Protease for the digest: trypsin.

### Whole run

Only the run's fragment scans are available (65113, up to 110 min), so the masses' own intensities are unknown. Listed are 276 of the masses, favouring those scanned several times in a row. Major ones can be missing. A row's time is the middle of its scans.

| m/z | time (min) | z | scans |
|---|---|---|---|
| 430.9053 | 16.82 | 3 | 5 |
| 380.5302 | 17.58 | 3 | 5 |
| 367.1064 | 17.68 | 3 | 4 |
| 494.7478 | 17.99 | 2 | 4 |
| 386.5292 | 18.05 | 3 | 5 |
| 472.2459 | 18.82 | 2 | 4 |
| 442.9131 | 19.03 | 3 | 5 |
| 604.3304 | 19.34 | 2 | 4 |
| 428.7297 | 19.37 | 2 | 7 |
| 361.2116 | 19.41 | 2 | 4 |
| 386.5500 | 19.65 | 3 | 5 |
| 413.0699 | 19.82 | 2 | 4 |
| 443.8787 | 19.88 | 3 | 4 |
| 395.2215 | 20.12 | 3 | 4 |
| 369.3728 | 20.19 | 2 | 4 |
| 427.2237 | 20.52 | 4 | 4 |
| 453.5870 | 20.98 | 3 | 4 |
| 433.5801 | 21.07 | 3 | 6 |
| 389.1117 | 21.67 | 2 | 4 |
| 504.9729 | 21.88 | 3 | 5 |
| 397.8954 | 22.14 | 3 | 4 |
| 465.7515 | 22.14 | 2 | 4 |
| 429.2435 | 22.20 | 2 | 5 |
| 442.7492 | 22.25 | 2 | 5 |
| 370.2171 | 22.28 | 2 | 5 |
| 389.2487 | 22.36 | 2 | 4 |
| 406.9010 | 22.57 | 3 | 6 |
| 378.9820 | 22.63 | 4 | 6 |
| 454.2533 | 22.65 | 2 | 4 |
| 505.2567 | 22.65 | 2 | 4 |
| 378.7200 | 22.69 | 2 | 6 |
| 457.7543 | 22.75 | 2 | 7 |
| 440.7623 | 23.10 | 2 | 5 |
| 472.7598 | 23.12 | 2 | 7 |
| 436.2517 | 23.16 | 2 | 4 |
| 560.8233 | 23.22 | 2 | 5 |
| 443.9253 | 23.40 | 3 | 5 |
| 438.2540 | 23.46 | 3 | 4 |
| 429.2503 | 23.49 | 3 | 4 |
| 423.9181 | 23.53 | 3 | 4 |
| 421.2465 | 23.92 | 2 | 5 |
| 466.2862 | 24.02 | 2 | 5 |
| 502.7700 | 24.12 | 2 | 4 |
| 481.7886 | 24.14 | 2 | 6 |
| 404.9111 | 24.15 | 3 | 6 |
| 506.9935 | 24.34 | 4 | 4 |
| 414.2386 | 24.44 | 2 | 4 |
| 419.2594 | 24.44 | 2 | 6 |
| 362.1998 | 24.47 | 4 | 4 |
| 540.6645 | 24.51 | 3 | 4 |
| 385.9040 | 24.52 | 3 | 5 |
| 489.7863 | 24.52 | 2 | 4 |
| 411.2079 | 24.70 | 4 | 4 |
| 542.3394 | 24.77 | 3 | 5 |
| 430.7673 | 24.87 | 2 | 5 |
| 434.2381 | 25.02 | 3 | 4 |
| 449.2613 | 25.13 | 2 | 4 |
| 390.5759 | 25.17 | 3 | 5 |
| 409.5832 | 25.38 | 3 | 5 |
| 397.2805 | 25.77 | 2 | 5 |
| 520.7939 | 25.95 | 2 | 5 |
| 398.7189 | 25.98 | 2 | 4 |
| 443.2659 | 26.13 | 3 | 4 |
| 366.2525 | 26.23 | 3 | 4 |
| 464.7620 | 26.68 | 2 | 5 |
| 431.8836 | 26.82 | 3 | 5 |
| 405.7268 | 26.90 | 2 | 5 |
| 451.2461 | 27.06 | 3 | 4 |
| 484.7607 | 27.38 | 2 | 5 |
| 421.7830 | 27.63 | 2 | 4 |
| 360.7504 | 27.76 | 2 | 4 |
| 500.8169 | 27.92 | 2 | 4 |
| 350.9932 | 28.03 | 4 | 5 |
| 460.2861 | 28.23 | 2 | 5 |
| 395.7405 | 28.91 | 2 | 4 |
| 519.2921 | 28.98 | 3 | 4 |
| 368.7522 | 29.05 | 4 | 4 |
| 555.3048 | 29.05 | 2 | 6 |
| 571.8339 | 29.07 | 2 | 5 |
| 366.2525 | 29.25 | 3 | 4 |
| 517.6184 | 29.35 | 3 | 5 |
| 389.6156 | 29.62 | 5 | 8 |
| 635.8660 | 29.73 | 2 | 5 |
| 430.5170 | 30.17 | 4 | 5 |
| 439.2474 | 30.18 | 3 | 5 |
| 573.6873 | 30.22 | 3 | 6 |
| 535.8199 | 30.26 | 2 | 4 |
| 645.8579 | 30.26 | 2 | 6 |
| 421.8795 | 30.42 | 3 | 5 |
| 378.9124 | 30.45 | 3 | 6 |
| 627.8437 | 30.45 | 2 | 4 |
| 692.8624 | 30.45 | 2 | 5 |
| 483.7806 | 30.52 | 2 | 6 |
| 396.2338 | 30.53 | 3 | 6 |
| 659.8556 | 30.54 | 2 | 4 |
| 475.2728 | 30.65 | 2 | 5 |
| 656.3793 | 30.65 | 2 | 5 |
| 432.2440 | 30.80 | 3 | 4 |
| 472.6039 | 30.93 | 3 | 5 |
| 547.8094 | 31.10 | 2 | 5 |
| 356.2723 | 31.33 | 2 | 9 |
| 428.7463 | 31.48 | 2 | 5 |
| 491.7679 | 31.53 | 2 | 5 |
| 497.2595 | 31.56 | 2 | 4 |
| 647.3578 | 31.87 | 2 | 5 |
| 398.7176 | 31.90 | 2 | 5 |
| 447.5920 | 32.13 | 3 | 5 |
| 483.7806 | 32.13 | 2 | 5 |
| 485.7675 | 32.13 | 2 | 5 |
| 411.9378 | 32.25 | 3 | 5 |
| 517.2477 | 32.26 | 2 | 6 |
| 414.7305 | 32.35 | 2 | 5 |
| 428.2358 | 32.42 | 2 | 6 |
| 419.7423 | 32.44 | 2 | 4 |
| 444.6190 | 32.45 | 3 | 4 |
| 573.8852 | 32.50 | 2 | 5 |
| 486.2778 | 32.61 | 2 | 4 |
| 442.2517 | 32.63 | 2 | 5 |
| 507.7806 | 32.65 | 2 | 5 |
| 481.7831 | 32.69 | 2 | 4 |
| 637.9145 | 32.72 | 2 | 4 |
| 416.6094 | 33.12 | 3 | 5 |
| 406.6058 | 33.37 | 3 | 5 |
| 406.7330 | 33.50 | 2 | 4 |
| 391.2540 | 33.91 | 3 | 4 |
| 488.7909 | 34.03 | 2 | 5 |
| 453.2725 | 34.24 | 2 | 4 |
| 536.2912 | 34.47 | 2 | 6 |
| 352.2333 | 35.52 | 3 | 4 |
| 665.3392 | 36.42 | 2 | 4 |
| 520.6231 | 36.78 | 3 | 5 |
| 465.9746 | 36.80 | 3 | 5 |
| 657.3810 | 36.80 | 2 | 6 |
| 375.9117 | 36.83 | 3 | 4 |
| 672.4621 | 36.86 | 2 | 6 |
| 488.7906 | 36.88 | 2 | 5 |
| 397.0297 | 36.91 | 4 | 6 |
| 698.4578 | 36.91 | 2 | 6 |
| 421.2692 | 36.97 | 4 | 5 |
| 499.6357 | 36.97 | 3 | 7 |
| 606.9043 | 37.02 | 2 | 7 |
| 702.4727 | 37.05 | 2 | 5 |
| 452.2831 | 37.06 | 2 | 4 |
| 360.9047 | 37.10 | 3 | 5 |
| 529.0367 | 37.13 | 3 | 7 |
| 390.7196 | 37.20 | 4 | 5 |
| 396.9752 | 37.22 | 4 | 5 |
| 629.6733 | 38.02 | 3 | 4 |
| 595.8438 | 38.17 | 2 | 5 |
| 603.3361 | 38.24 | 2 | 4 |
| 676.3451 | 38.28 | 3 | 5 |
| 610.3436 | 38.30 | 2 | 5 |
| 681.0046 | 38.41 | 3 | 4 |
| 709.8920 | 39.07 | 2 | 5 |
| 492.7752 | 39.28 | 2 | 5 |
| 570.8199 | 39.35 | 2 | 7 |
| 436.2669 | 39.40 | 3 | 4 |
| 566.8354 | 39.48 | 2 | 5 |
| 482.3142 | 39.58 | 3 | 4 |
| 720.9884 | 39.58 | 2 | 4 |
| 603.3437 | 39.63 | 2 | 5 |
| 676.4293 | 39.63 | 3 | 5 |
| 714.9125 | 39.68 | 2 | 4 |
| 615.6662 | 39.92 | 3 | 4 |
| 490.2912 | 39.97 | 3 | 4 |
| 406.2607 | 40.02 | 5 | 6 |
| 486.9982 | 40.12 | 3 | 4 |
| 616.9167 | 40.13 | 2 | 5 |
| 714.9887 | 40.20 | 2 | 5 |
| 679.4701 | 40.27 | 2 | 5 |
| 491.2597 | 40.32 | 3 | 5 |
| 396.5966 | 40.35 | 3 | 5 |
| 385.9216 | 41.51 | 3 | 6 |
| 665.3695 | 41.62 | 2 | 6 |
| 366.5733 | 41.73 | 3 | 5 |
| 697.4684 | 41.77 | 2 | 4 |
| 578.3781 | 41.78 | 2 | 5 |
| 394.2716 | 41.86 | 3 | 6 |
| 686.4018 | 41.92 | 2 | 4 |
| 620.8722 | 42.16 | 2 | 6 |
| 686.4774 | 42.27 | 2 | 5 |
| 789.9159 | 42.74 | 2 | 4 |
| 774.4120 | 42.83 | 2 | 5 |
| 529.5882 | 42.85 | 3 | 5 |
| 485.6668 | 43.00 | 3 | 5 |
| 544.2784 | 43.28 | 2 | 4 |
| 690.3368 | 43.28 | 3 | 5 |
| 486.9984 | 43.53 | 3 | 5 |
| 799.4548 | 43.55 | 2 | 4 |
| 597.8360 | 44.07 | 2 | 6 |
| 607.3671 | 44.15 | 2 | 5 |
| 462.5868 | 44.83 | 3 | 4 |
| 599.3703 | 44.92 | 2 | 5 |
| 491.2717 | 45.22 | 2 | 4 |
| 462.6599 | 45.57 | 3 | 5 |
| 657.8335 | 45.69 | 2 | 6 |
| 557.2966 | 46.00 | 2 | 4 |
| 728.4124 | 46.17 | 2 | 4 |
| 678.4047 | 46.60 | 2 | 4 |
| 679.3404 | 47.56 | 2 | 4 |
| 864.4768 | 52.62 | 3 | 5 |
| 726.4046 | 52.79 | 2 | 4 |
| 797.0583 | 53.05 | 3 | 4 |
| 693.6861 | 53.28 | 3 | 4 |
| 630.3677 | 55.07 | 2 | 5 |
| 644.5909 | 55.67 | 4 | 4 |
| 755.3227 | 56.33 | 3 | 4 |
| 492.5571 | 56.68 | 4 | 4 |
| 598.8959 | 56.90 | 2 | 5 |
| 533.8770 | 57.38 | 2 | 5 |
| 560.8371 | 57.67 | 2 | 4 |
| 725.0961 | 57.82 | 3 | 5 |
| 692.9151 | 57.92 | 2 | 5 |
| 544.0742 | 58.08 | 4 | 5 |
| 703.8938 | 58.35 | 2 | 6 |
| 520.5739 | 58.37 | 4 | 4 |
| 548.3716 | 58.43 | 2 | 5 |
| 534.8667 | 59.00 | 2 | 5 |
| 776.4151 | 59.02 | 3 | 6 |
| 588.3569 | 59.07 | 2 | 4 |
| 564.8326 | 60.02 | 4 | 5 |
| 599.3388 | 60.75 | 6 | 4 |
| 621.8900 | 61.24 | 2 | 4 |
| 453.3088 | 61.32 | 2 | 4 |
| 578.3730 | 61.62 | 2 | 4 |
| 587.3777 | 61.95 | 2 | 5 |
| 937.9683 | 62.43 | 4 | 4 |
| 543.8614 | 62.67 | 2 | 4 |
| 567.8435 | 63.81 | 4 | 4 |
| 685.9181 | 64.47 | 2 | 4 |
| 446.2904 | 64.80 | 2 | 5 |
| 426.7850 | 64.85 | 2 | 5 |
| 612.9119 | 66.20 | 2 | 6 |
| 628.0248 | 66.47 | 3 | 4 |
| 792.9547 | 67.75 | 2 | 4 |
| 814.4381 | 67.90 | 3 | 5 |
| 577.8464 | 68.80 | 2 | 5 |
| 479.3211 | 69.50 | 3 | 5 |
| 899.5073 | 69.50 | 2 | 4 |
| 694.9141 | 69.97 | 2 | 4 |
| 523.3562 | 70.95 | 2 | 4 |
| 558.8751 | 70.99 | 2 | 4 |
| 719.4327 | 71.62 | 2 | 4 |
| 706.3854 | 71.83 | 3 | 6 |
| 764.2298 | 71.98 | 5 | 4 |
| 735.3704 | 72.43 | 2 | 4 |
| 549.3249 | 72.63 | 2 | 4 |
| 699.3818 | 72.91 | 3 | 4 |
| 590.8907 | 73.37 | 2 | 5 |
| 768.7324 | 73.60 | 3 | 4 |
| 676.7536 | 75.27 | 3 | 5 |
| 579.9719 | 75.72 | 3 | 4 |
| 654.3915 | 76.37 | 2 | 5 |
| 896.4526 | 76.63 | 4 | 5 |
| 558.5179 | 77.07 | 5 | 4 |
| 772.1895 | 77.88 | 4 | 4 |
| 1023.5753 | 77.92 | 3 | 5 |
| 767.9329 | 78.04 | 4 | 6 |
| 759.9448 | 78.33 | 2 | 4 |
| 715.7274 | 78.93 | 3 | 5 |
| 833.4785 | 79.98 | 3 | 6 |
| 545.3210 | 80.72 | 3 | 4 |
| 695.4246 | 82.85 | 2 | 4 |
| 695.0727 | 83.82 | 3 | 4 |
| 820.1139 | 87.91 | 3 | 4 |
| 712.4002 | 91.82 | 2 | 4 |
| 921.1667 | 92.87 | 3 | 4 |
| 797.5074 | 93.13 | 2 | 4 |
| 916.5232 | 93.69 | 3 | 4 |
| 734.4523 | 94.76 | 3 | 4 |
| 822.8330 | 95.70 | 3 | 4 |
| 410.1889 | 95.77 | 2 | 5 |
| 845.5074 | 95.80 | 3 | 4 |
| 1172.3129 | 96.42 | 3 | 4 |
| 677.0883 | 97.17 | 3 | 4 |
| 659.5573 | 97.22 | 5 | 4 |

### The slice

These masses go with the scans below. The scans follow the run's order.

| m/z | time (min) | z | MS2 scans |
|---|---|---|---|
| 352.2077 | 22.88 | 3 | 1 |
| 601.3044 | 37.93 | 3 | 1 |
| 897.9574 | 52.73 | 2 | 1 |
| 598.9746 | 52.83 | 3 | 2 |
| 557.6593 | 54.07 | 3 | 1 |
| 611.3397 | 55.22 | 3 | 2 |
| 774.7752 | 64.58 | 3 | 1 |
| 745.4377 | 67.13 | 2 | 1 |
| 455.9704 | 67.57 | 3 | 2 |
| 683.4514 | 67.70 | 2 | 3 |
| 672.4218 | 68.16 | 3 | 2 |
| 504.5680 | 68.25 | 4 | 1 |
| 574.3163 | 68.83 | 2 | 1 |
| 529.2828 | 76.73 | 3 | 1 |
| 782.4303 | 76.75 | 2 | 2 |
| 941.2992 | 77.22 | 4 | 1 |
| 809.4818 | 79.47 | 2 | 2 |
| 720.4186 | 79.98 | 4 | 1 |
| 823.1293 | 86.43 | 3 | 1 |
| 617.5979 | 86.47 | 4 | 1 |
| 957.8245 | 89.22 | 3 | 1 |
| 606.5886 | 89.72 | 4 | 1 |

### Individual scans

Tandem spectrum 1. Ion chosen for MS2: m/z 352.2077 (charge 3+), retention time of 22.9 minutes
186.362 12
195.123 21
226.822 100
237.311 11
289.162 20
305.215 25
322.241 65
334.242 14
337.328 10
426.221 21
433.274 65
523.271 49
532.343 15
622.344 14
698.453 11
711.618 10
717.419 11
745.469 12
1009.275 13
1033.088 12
Leading candidate: (+304.21)-QVPHGGR (90%)
Labelled peaks:
- 289.162: y3
- 305.215: intact tag
- 426.221: y4
- 433.274: b1
- 523.271: y5
- 532.343: b2
- 622.344: y6

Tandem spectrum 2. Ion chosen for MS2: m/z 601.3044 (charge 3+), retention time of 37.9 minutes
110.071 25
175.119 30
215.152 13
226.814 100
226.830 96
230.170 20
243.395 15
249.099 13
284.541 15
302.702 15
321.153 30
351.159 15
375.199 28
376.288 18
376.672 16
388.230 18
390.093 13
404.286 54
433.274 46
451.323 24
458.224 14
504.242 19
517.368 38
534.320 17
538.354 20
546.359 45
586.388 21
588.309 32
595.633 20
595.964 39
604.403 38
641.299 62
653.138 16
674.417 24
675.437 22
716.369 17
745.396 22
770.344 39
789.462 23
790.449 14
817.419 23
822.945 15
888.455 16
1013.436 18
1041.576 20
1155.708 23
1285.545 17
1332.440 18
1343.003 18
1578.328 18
Leading candidate: (+304.21)-VLSANNEEHEAER (99%)
Labelled peaks:
- 110.071: imm H
- 175.119: y1
- 321.153: y5²⁺
- 375.199: y3
- 376.288: a1
- 376.672: y6-H2O²⁺
- 404.286: b1
- 504.242: y4
- 517.368: b2
- 586.388: b3-H2O
- 595.633: precursor-NH3³⁺
- 595.964: precursor-NH3³⁺ isotope
- 604.403: b3
- 641.299: y5
- 675.437: b4
- 770.344: y6
- 1013.436: y8
- 1285.545: y11

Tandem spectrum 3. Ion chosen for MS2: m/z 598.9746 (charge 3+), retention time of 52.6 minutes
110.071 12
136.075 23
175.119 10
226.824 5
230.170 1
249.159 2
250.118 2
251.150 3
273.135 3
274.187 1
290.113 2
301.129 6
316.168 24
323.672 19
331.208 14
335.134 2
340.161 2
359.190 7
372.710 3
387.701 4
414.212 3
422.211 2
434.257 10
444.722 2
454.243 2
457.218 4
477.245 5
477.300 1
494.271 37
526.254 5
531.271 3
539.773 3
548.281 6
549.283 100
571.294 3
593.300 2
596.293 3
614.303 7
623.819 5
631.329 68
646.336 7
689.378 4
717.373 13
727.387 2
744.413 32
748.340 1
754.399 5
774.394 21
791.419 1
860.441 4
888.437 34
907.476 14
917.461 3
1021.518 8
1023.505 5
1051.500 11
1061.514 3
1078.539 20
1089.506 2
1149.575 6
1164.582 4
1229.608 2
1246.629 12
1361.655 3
Leading candidate: (+304.21)-EDPAGNYIHYGVR (99%)
Labelled peaks:
- 110.071: imm H
- 136.075: imm Y
- 175.119: y1
- 251.150: IH internal
- 273.135: HY-CO internal
- 274.187: y2
- 301.129: HY internal
- 316.168: y5²⁺
- 331.208: y3
- 335.134: GNY internal
- 340.161: PAGN internal
- 372.710: y6²⁺
- 414.212: YIH internal
- 434.257: b1
- 454.243: y7²⁺
- 457.218: HYGV internal
- 477.245: y4-NH3
- 494.271: y4
- 531.271: b2-H2O
- 539.773: y9²⁺
- 549.283: b2
- 593.300: precursor-NH3³⁺
- 614.303: y5-NH3
- 623.819: y11²⁺
- 631.329: y5
- 646.336: b3
- 689.378: a4
- 717.373: b4
- 727.387: y6-NH3
- 744.413: y6
- 774.394: b5
- 860.441: a6
- 888.437: b6
- 907.476: y7
- 1021.518: y8
- 1023.505: a7
- 1051.500: b7
- 1061.514: y9-NH3
- 1078.539: y9
- 1149.575: y10
- 1164.582: b8
- 1229.608: y11-NH3
- 1246.629: y11
- 1361.655: y12

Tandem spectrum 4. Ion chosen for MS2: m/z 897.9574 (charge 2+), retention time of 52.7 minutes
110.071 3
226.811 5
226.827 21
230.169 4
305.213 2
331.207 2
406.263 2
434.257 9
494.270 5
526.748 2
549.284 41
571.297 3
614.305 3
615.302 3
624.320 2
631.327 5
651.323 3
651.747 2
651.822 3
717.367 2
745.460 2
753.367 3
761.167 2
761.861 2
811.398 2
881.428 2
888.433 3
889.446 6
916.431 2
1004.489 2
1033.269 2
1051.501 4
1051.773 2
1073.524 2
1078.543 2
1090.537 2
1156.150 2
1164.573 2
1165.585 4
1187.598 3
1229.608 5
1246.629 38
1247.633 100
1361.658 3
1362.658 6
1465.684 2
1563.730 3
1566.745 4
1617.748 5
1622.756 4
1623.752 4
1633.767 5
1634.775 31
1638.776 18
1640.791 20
Same neutral mass as scan 3, in a different charge state and at about the same time. The peaks in common include scan 3's b7, b8, y3, y4, y5, y9, y11 and y12.
Leading candidate: (+304.21)-EDPAGNYIHYGVR (99%)
Labelled peaks:
- 110.071: imm H
- 305.213: intact tag
- 331.207: y3
- 406.263: a1
- 434.257: b1
- 494.270: y4
- 549.284: b2
- 614.305: y5-NH3
- 615.302: y11-NH3²⁺
- 631.327: y5
- 651.323: b9²⁺
- 651.822: b9²⁺ isotope
- 717.367: b4
- 888.433: b6
- 889.446: precursor-NH3²⁺
- 1004.489: y8-NH3
- 1051.501: b7
- 1078.543: y9
- 1164.573: b8
- 1229.608: y11-NH3
- 1246.629: y11
- 1361.658: y12

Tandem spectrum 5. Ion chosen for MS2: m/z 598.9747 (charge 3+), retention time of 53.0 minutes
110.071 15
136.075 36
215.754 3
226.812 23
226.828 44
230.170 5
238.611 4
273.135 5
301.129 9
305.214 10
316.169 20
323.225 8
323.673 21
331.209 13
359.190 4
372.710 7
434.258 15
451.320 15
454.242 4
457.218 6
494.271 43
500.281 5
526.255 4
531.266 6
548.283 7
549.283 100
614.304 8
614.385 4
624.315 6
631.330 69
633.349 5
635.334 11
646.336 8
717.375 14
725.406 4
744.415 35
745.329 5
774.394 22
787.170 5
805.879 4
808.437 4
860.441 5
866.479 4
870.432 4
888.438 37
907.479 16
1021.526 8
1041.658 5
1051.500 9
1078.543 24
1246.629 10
The same precursor as scan 3 and at about the same time. The peaks in common include that scan's y5²⁺, y6, y6²⁺, y7, y7²⁺, y8, y9 and y11.
Leading candidate: (+304.21)-EDPAGNYIHYGVR (99%)
Labelled peaks:
- 110.071: imm H
- 136.075: imm Y
- 273.135: HY-CO internal
- 301.129: HY internal
- 305.214: intact tag
- 316.169: y5²⁺
- 331.209: y3
- 372.710: y6²⁺
- 434.258: b1
- 454.242: y7²⁺
- 457.218: HYGV internal
- 494.271: y4
- 549.283: b2
- 614.304: y5-NH3
- 631.330: y5
- 646.336: b3
- 717.375: b4
- 744.415: y6
- 774.394: b5
- 860.441: a6
- 870.432: b6-H2O
- 888.438: b6
- 907.479: y7
- 1021.526: y8
- 1051.500: b7
- 1078.543: y9
- 1246.629: y11

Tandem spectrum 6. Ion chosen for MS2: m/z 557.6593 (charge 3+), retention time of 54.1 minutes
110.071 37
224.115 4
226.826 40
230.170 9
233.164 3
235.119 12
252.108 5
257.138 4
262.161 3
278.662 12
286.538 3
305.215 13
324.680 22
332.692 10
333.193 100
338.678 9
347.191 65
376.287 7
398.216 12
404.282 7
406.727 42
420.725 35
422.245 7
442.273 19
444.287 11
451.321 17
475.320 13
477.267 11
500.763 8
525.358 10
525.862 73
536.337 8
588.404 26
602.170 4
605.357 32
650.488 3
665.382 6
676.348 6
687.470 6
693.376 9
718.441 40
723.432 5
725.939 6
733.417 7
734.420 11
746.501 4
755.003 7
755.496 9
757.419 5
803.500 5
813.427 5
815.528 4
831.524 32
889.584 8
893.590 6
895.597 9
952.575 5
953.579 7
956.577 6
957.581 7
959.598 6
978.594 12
Leading candidate: (+304.21)-HNHFLLN(-17.03)GK(+304.21) (75%)
Labelled peaks:
- 110.071: imm H
- 278.662: b2²⁺
- 305.215: intact tag
- 338.678: b3-NH3²⁺
- 347.191: b3²⁺
- 398.216: HFL internal
- 420.725: b4²⁺
- 442.273: b1
- 451.321: y1
- 477.267: b5²⁺
- 605.357: y3
- 665.382: a3
- 676.348: b3-NH3
- 693.376: b3
- 718.441: y4
- 831.524: y5
- 978.594: y6

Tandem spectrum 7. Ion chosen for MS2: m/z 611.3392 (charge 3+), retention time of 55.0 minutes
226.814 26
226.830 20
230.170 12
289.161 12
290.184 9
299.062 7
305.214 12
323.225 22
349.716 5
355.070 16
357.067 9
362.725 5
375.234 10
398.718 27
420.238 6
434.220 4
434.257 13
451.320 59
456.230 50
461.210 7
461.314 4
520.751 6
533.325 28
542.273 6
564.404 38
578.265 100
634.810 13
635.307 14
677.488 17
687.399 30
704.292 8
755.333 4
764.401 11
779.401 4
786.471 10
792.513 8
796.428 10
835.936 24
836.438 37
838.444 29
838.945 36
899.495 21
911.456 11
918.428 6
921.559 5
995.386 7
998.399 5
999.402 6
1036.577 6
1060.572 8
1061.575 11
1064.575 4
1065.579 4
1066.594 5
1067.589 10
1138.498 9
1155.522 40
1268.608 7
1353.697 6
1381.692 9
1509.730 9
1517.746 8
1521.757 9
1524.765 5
Leading candidate: (+304.21)-RGYDDEDILK(+304.21) (99%)
Labelled peaks:
- 305.214: intact tag
- 398.718: b4²⁺
- 451.320: y1
- 456.230: b5²⁺
- 461.314: b1
- 520.751: b6²⁺
- 564.404: y2
- 578.265: b7²⁺
- 634.810: b8²⁺
- 635.307: b8²⁺ isotope
- 677.488: y3
- 779.401: b4-NH3
- 792.513: y4
- 796.428: b4
- 911.456: b5
- 921.559: y5
- 1036.577: y6
- 1138.498: b7-NH3
- 1155.522: b7
- 1268.608: b8
- 1353.697: y9-H2O
- 1381.692: b9

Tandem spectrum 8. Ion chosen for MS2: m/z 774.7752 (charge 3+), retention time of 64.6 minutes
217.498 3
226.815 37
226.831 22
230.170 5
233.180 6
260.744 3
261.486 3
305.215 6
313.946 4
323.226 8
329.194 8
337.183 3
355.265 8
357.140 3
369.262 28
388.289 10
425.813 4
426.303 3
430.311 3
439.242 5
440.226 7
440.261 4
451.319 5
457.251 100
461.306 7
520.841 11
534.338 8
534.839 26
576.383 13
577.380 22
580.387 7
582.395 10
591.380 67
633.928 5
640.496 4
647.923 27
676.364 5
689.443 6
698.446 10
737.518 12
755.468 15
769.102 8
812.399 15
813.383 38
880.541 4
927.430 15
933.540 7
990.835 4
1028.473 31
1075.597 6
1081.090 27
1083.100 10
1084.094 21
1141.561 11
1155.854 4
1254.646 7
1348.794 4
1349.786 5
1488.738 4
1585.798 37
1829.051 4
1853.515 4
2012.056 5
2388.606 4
Leading candidate: (+304.21)-K(+304.21)PSFLITNPGSN(+0.98)QGPR (99%)
Labelled peaks:
- 305.215: intact tag
- 329.194: y3
- 357.140: PGSN(+0.98) internal
- 369.262: b1²⁺
- 439.242: y4-H2O
- 440.226: y4-NH3
- 457.251: y4
- 461.306: b3²⁺
- 534.839: b4²⁺
- 591.380: b5²⁺
- 647.923: b6²⁺
- 689.443: b7-H2O²⁺
- 698.446: b7²⁺
- 737.518: b1
- 755.468: b8²⁺
- 769.102: precursor-NH3³⁺
- 813.383: y8
- 927.430: y9
- 933.540: b12²⁺
- 1028.473: y10
- 1141.561: y11
- 1254.646: y12
- 1488.738: y14
- 1585.798: y15

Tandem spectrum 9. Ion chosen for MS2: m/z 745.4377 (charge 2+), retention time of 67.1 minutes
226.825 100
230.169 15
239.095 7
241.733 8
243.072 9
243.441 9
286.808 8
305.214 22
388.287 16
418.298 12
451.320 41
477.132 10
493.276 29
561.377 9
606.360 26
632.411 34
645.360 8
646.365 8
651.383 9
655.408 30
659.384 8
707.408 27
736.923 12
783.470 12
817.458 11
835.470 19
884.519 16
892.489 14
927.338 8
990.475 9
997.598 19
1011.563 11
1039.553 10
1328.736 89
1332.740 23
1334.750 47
Leading candidate: (+304.21)-GMLTQGFK(+304.21) (99%)
Labelled peaks:
- 305.214: intact tag
- 451.320: y1
- 493.276: b2
- 606.360: b3
- 655.408: y3
- 707.408: b4
- 736.923: precursor-NH3²⁺
- 783.470: y4
- 817.458: b5-H2O
- 835.470: b5
- 884.519: y5
- 892.489: b6
- 997.598: y6
- 1011.563: a7
- 1039.553: b7

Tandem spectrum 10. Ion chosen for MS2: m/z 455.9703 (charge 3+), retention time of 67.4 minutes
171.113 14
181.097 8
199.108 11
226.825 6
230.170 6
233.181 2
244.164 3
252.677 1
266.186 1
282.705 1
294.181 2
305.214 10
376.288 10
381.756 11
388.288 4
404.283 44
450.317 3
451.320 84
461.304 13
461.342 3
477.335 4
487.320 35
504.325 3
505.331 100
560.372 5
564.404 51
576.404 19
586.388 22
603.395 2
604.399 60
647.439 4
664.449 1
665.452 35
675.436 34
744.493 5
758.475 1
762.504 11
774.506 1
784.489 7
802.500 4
Leading candidate: (+304.21)-VTVPTLK(+304.21) (99%)
Labelled peaks:
- 171.113: PT-CO internal
- 181.097: PT-H2O internal
- 199.108: PT internal
- 282.705: y2²⁺
- 305.214: intact tag
- 376.288: a1
- 381.756: y4²⁺
- 404.283: b1
- 451.320: y1
- 477.335: a2
- 487.320: b2-H2O
- 505.331: b2
- 564.404: y2
- 576.404: a3
- 586.388: b3-H2O
- 604.399: b3
- 647.439: y3-H2O
- 665.452: y3
- 744.493: y4-H2O
- 762.504: y4
- 774.506: a5
- 784.489: b5-H2O
- 802.500: b5

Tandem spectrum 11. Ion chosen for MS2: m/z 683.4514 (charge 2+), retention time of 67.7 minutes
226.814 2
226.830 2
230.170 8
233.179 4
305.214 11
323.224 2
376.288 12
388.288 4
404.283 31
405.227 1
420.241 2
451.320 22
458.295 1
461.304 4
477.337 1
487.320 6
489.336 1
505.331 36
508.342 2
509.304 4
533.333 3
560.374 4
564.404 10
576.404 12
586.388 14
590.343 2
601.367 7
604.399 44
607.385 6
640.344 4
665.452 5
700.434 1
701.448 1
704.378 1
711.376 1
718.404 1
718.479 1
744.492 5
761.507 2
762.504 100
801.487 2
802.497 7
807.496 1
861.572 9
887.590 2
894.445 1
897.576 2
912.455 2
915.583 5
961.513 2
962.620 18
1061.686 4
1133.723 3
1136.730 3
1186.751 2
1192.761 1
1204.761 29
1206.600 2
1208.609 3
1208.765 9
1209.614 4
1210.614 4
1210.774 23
The same neutral mass as scan 10, at another charge and at about the same time. Recurring here: that scan's b1, b2, b3, b5, y1, y2, y3 and y4.
Leading candidate: (+304.21)-VTVPTLK(+304.21) (99%)
Labelled peaks:
- 305.214: intact tag
- 376.288: a1
- 404.283: b1
- 451.320: y1
- 477.337: a2
- 487.320: b2-H2O
- 505.331: b2
- 564.404: y2
- 576.404: a3
- 586.388: b3-H2O
- 604.399: b3
- 665.452: y3
- 701.448: b4
- 744.492: y4-H2O
- 762.504: y4
- 802.497: b5
- 861.572: y5
- 887.590: a6
- 897.576: b6-H2O
- 915.583: b6
- 962.620: y6

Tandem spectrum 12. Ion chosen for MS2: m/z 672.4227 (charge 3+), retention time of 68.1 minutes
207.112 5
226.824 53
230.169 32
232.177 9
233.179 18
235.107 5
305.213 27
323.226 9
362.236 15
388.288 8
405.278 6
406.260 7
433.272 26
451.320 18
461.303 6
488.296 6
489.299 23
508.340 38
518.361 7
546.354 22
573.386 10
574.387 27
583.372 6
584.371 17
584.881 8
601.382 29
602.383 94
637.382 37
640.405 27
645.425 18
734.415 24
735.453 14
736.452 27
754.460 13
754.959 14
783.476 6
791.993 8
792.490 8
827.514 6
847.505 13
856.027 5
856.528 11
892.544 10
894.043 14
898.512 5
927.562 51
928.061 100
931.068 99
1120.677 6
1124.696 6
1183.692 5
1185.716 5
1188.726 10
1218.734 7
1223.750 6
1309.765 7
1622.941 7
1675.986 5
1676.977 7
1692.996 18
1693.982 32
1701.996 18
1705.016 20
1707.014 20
Leading candidate: (+304.21)-GAIGMLK(+304.21)VEGK(+304.21) (99%)
Labelled peaks:
- 305.213: intact tag
- 362.236: b1
- 405.278: a2
- 433.272: b2
- 451.320: y1
- 508.340: y2
- 518.361: a3
- 546.354: b3
- 584.881: y5²⁺
- 637.382: y3
- 640.405: b7²⁺
- 734.415: b5
- 735.453: y8²⁺
- 736.452: y4
- 754.460: b9²⁺
- 754.959: b9²⁺ isotope
- 783.476: y9-NH3²⁺
- 791.993: y9²⁺
- 792.490: y9²⁺ isotope
- 827.514: y10²⁺
- 847.505: b6

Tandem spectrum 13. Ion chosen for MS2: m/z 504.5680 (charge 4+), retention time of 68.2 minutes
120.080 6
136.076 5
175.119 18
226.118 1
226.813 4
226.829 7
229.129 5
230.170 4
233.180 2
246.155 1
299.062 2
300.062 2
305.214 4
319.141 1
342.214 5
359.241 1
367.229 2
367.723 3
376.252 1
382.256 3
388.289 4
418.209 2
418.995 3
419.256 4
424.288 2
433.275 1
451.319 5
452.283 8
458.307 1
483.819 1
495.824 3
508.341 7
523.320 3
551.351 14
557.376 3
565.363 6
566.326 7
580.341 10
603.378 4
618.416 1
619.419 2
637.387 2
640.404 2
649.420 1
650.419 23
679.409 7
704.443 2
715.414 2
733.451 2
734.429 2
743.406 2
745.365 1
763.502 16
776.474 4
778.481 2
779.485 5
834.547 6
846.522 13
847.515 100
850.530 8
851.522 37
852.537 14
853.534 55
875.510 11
Same neutral mass as scan 12, in a different charge state and at about the same time. Shared peaks include that scan's b2, b5, b6, b7²⁺, y1, y2 and y3.
Leading candidate: (+304.21)-GAIGMLK(+304.21)VEGK(+304.21) (99%)
Labelled peaks:
- 305.214: intact tag
- 433.275: b2
- 451.319: y1
- 508.341: y2
- 603.378: b4
- 637.387: y3
- 640.404: b7²⁺
- 734.429: b5
- 847.515: b6

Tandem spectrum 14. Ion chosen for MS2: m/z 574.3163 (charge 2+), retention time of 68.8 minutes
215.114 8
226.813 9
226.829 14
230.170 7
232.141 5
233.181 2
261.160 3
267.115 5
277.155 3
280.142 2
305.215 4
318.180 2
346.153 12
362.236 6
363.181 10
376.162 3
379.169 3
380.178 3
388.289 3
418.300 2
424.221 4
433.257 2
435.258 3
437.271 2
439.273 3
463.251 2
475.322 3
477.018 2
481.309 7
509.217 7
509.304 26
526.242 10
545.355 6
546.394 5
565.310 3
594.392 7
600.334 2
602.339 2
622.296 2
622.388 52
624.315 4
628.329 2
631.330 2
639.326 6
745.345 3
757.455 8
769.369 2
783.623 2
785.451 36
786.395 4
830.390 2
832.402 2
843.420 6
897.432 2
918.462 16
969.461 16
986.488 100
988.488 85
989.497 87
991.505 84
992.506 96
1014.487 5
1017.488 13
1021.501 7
Leading candidate: (+304.21)-GFLYMGR (99%)
Labelled peaks:
- 215.114: y2-NH3
- 232.141: y2
- 305.215: intact tag
- 346.153: y3-NH3
- 362.236: b1
- 363.181: y3
- 424.221: FLY internal
- 481.309: a2
- 509.217: y4-NH3
- 509.304: b2
- 526.242: y4
- 565.310: precursor-H2O²⁺
- 594.392: a3
- 622.296: y5-NH3
- 622.388: b3
- 639.326: y5
- 757.455: a4
- 769.369: y6-NH3
- 785.451: b4
- 786.395: y6

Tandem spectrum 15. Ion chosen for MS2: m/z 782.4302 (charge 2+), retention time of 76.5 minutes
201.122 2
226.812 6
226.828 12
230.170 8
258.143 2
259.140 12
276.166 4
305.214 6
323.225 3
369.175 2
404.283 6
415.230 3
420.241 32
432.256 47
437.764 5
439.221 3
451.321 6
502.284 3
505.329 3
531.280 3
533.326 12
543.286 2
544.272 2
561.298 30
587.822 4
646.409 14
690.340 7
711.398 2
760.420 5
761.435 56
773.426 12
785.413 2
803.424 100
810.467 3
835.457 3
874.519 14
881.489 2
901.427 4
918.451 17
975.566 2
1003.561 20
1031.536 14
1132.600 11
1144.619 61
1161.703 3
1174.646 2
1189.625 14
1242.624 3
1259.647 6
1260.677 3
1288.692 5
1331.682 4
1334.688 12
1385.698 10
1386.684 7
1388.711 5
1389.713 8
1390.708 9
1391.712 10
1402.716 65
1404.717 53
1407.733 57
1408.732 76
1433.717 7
Leading candidate: (+304.21)-DLLDLEEGVTR (99%)
Labelled peaks:
- 201.122: VT internal
- 258.143: GVT internal
- 259.140: y2-NH3
- 276.166: y2
- 305.214: intact tag
- 415.230: y4-NH3
- 420.241: b1
- 432.256: y4
- 505.329: a2
- 533.326: b2
- 543.286: y5-H2O
- 544.272: y5-NH3
- 561.298: y5
- 646.409: b3
- 690.340: y6
- 761.435: b4
- 773.426: precursor-H2O²⁺
- 785.413: y7-H2O
- 803.424: y7
- 874.519: b5
- 901.427: y8-NH3
- 918.451: y8
- 975.566: a6
- 1003.561: b6
- 1031.536: y9
- 1132.600: b7
- 1144.619: y10
- 1189.625: b8
- 1288.692: b9

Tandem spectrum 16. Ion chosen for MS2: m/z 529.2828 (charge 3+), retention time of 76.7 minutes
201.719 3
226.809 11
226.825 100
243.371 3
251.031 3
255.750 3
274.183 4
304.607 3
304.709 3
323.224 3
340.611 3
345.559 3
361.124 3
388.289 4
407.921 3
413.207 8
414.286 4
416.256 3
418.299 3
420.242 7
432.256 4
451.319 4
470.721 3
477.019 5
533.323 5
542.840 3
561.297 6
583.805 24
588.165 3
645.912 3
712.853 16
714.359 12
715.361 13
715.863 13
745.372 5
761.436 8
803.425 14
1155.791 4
Relative to scan 15, the neutral mass is about 21.98 Da heavier. The peaks in common include scan 15's b1, b2, b4, y4 and y5.
Leading candidate: (+304.21)-DLLDLEEGVTR and a sodium ion in place of a proton (+21.982 Da), position not fixed by the fragments (90%)
Labelled peaks:
- 413.207: y7²⁺
- 420.242: b1
- 432.256: y4
- 470.721: y8²⁺
- 533.323: b2
- 561.297: y5
- 583.805: y10²⁺
- 761.436: b4

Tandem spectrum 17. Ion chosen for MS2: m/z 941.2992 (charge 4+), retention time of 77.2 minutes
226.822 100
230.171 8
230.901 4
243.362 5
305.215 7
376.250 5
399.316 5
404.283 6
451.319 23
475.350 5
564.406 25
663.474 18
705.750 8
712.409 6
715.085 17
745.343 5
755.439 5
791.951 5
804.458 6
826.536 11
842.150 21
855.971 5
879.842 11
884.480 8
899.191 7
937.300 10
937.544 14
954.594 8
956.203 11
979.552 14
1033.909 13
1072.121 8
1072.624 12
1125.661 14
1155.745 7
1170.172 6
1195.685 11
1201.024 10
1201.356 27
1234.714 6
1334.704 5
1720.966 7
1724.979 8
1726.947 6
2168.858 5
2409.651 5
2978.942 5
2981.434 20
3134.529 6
Leading candidate: (+304.21)-ANVESGK(+304.21)EWTK(+304.21)PGNLIGNGAYVLK(+304.21) (99%)
Labelled peaks:
- 305.215: intact tag
- 376.250: b1
- 451.319: y1
- 564.406: y2
- 663.474: y3
- 712.409: b8²⁺
- 715.085: b11³⁺
- 804.458: b14³⁺
- 826.536: y4
- 842.150: b15³⁺
- 855.971: b10²⁺
- 879.842: b16³⁺
- 954.594: y6
- 979.552: b20³⁺
- 1033.909: b21³⁺
- 1072.121: b11²⁺
- 1072.624: b11²⁺ isotope
- 1125.661: y8
- 1234.714: y17²⁺

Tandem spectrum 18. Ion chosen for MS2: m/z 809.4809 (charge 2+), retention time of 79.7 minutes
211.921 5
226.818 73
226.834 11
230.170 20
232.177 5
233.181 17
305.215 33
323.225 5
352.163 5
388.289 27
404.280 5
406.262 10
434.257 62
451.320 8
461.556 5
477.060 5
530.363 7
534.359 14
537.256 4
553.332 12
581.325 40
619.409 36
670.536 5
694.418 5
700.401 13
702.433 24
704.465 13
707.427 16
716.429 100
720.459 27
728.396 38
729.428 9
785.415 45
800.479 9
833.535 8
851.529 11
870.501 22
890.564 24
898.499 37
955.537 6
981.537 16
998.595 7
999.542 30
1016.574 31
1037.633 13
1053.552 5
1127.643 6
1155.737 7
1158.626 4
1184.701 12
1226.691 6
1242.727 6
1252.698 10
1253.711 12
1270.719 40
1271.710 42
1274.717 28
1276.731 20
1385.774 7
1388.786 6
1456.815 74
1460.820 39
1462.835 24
Leading candidate: (+304.21)-EFFGLTK(+304.21)PA (99%)
Labelled peaks:
- 305.215: intact tag
- 352.163: FFG internal
- 406.262: a1
- 434.257: b1
- 530.363: K(+304.21)P internal
- 534.359: TK(+304.21) internal
- 553.332: a2
- 581.325: b2
- 619.409: y3
- 700.401: a3
- 704.465: GLTK(+304.21) internal
- 707.427: b7-H2O²⁺
- 716.429: b7²⁺
- 720.459: y4
- 728.396: b3
- 785.415: b4
- 800.479: precursor-H2O²⁺
- 833.535: y5
- 870.501: a5
- 890.564: y6
- 898.499: b5
- 981.537: b6-H2O
- 999.542: b6
- 1037.633: y7
- 1184.701: y8

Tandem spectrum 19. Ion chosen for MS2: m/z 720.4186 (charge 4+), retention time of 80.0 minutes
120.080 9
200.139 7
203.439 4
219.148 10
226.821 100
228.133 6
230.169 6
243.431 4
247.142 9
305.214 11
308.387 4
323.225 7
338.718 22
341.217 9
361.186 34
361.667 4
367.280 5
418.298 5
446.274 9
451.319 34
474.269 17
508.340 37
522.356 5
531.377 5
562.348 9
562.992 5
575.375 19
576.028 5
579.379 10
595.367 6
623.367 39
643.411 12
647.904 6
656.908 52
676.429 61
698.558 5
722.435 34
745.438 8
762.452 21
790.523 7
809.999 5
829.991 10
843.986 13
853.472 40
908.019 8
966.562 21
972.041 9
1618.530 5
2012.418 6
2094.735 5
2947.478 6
Leading candidate: (+304.21)-LIEGK(+304.21)YPNYQQFIPQK(+304.21) (99%)
Labelled peaks:
- 120.080: imm F
- 305.214: intact tag
- 338.718: y3²⁺
- 418.298: b1
- 451.319: y1
- 531.377: b2
- 562.348: y2-NH3
- 575.375: b5²⁺
- 579.379: y2
- 647.904: b6-H2O²⁺
- 656.908: b6²⁺
- 676.429: y3
- 762.452: b8²⁺
- 843.986: b9²⁺
- 908.019: b10²⁺
- 972.041: b11²⁺

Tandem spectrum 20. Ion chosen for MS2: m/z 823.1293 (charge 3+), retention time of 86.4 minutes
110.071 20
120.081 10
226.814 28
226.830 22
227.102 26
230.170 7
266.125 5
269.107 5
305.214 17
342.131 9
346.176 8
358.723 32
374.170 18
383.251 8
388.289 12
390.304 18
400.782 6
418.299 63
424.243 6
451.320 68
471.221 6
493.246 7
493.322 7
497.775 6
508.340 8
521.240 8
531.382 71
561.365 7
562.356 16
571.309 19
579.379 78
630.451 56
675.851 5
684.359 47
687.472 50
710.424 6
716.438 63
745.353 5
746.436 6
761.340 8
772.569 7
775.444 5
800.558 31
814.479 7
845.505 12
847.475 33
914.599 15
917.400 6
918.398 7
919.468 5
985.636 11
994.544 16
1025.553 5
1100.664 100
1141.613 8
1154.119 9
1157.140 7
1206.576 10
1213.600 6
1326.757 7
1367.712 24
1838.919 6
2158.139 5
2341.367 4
Leading candidate: (+304.21)-LIVGLNADPEFFMHQK(+304.21) (99%)
Labelled peaks:
- 110.071: imm H
- 120.081: imm F
- 227.102: PE internal
- 266.125: HQ internal
- 269.107: MH internal
- 305.214: intact tag
- 342.131: DPE internal
- 358.723: y3²⁺
- 374.170: PEF internal
- 390.304: a1
- 418.299: b1
- 424.243: y4²⁺
- 451.320: y1
- 497.775: y5²⁺
- 521.240: PEFF internal
- 531.382: b2
- 561.365: y2-H2O
- 562.356: y2-NH3
- 571.309: y6²⁺
- 579.379: y2
- 630.451: b3
- 675.851: y8-NH3²⁺
- 684.359: y8²⁺
- 687.472: b4
- 716.438: y3
- 800.558: b5
- 847.475: y4
- 914.599: b6
- 919.468: y13²⁺
- 985.636: b7
- 994.544: y5
- 1100.664: b8
- 1141.613: y6
- 1326.757: b10
- 1367.712: y8

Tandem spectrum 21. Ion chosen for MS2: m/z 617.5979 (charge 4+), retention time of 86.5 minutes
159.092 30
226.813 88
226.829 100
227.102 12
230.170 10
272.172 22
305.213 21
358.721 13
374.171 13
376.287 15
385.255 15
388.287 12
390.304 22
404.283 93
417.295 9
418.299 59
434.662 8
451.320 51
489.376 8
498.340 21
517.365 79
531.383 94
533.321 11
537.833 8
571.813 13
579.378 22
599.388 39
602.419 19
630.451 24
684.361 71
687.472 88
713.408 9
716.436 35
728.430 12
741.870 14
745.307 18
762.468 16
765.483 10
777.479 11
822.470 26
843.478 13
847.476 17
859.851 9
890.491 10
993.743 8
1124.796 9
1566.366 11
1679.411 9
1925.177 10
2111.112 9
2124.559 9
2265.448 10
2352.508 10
Same neutral mass as scan 20, at another charge and at about the same time. Shared peaks include that scan's b3, b4, y1, y2, y3, y3²⁺, y4 and y8²⁺.
Leading candidate: (+304.21)-LIVGLNADPEFFMHQK(+304.21) (99%)
Labelled peaks:
- 305.213: intact tag
- 358.721: y3²⁺
- 374.171: PEF internal
- 390.304: a1
- 418.299: b1
- 451.320: y1
- 531.383: b2
- 579.378: y2
- 630.451: b3
- 684.361: y8²⁺
- 687.472: b4
- 716.436: y3
- 741.870: y9²⁺
- 847.476: y4

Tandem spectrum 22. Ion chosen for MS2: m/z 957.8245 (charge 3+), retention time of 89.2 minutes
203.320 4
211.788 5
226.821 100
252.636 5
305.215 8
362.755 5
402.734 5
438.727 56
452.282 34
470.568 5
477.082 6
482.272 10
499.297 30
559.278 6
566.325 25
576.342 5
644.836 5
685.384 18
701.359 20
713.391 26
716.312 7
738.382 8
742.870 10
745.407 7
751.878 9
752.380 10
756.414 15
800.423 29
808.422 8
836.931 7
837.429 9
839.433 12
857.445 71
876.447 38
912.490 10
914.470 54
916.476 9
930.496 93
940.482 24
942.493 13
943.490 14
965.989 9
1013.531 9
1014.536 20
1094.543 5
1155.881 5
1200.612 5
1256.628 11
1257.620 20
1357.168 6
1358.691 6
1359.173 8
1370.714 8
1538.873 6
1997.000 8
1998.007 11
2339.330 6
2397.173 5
Leading candidate: (+304.21)-RDNADPSGLGNTLGWAWAWPLNR (99%)
Labelled peaks:
- 305.215: intact tag
- 438.727: b5²⁺
- 482.272: y4-NH3
- 499.297: y4
- 559.278: b8²⁺
- 576.342: b2
- 701.359: b11²⁺
- 742.870: b12-H2O²⁺
- 751.878: b12²⁺
- 752.380: b12²⁺ isotope
- 756.414: y6
- 808.422: b13²⁺
- 836.931: b14²⁺
- 837.429: b14²⁺ isotope
- 876.447: b5
- 942.493: y7
- 943.490: y7 isotope
- 1013.531: y8
- 1256.628: y10

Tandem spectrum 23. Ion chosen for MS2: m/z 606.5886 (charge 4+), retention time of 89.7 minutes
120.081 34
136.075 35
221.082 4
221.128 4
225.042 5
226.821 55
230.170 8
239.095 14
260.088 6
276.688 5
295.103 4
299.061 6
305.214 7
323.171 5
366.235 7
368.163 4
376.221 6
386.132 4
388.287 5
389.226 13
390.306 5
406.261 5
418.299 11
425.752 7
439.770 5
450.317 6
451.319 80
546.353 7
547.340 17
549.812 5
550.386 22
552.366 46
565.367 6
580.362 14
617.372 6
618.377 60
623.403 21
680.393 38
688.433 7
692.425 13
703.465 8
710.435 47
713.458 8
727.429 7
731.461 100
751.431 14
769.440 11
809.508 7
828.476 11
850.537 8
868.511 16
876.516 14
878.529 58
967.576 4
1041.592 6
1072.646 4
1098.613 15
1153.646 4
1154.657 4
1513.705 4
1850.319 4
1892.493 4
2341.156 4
Leading candidate: (+304.21)-LEALFYGLGSDGSVSATK(+304.21) (99%)
Labelled peaks:
- 120.081: imm F
- 136.075: imm Y
- 260.088: GSD internal
- 276.688: y2²⁺
- 305.214: intact tag
- 368.163: FYG internal
- 390.306: a1
- 418.299: b1
- 439.770: y6-H2O²⁺
- 451.319: y1
- 547.340: b2
- 552.366: y2
- 618.377: b3
- 623.403: y3
- 692.425: y4-H2O
- 703.465: a4
- 710.435: y4
- 731.461: b4
- 809.508: y5
- 850.537: a5
- 878.529: b5
- 1041.592: b6
- 1098.613: b7

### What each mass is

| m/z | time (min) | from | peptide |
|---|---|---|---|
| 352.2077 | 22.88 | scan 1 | (+304.21)-QVPHGGR |
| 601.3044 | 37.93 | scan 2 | (+304.21)-VLSANNEEHEAER |
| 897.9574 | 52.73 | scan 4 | (+304.21)-EDPAGNYIHYGVR |
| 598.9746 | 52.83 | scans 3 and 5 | (+304.21)-EDPAGNYIHYGVR |
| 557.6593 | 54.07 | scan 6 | (+304.21)-HNHFLLN(-17.03)GK(+304.21) (uncertain) |
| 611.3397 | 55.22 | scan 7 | (+304.21)-RGYDDEDILK(+304.21) |
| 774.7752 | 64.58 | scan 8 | (+304.21)-K(+304.21)PSFLITNPGSN(+0.98)QGPR |
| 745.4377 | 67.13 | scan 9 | (+304.21)-GMLTQGFK(+304.21) |
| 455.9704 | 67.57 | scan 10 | (+304.21)-VTVPTLK(+304.21) |
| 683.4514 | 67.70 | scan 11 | (+304.21)-VTVPTLK(+304.21) |
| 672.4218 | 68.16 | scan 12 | (+304.21)-GAIGMLK(+304.21)VEGK(+304.21) |
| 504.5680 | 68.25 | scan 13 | (+304.21)-GAIGMLK(+304.21)VEGK(+304.21) |
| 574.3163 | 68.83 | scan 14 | (+304.21)-GFLYMGR |
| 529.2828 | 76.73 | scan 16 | (+304.21)-DLLDLEEGVTR, carrying a sodium ion in place of a proton (+21.982 Da) at an undetermined site |
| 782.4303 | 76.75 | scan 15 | (+304.21)-DLLDLEEGVTR |
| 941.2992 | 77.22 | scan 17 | (+304.21)-ANVESGK(+304.21)EWTK(+304.21)PGNLIGNGAYVLK(+304.21) |
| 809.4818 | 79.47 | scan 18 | (+304.21)-EFFGLTK(+304.21)PA |
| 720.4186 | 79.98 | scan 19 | (+304.21)-LIEGK(+304.21)YPNYQQFIPQK(+304.21) |
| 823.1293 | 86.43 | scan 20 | (+304.21)-LIVGLNADPEFFMHQK(+304.21) |
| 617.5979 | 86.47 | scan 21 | (+304.21)-LIVGLNADPEFFMHQK(+304.21) |
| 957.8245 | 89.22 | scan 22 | (+304.21)-RDNADPSGLGNTLGWAWAWPLNR |
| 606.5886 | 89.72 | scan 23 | (+304.21)-LEALFYGLGSDGSVSATK(+304.21) |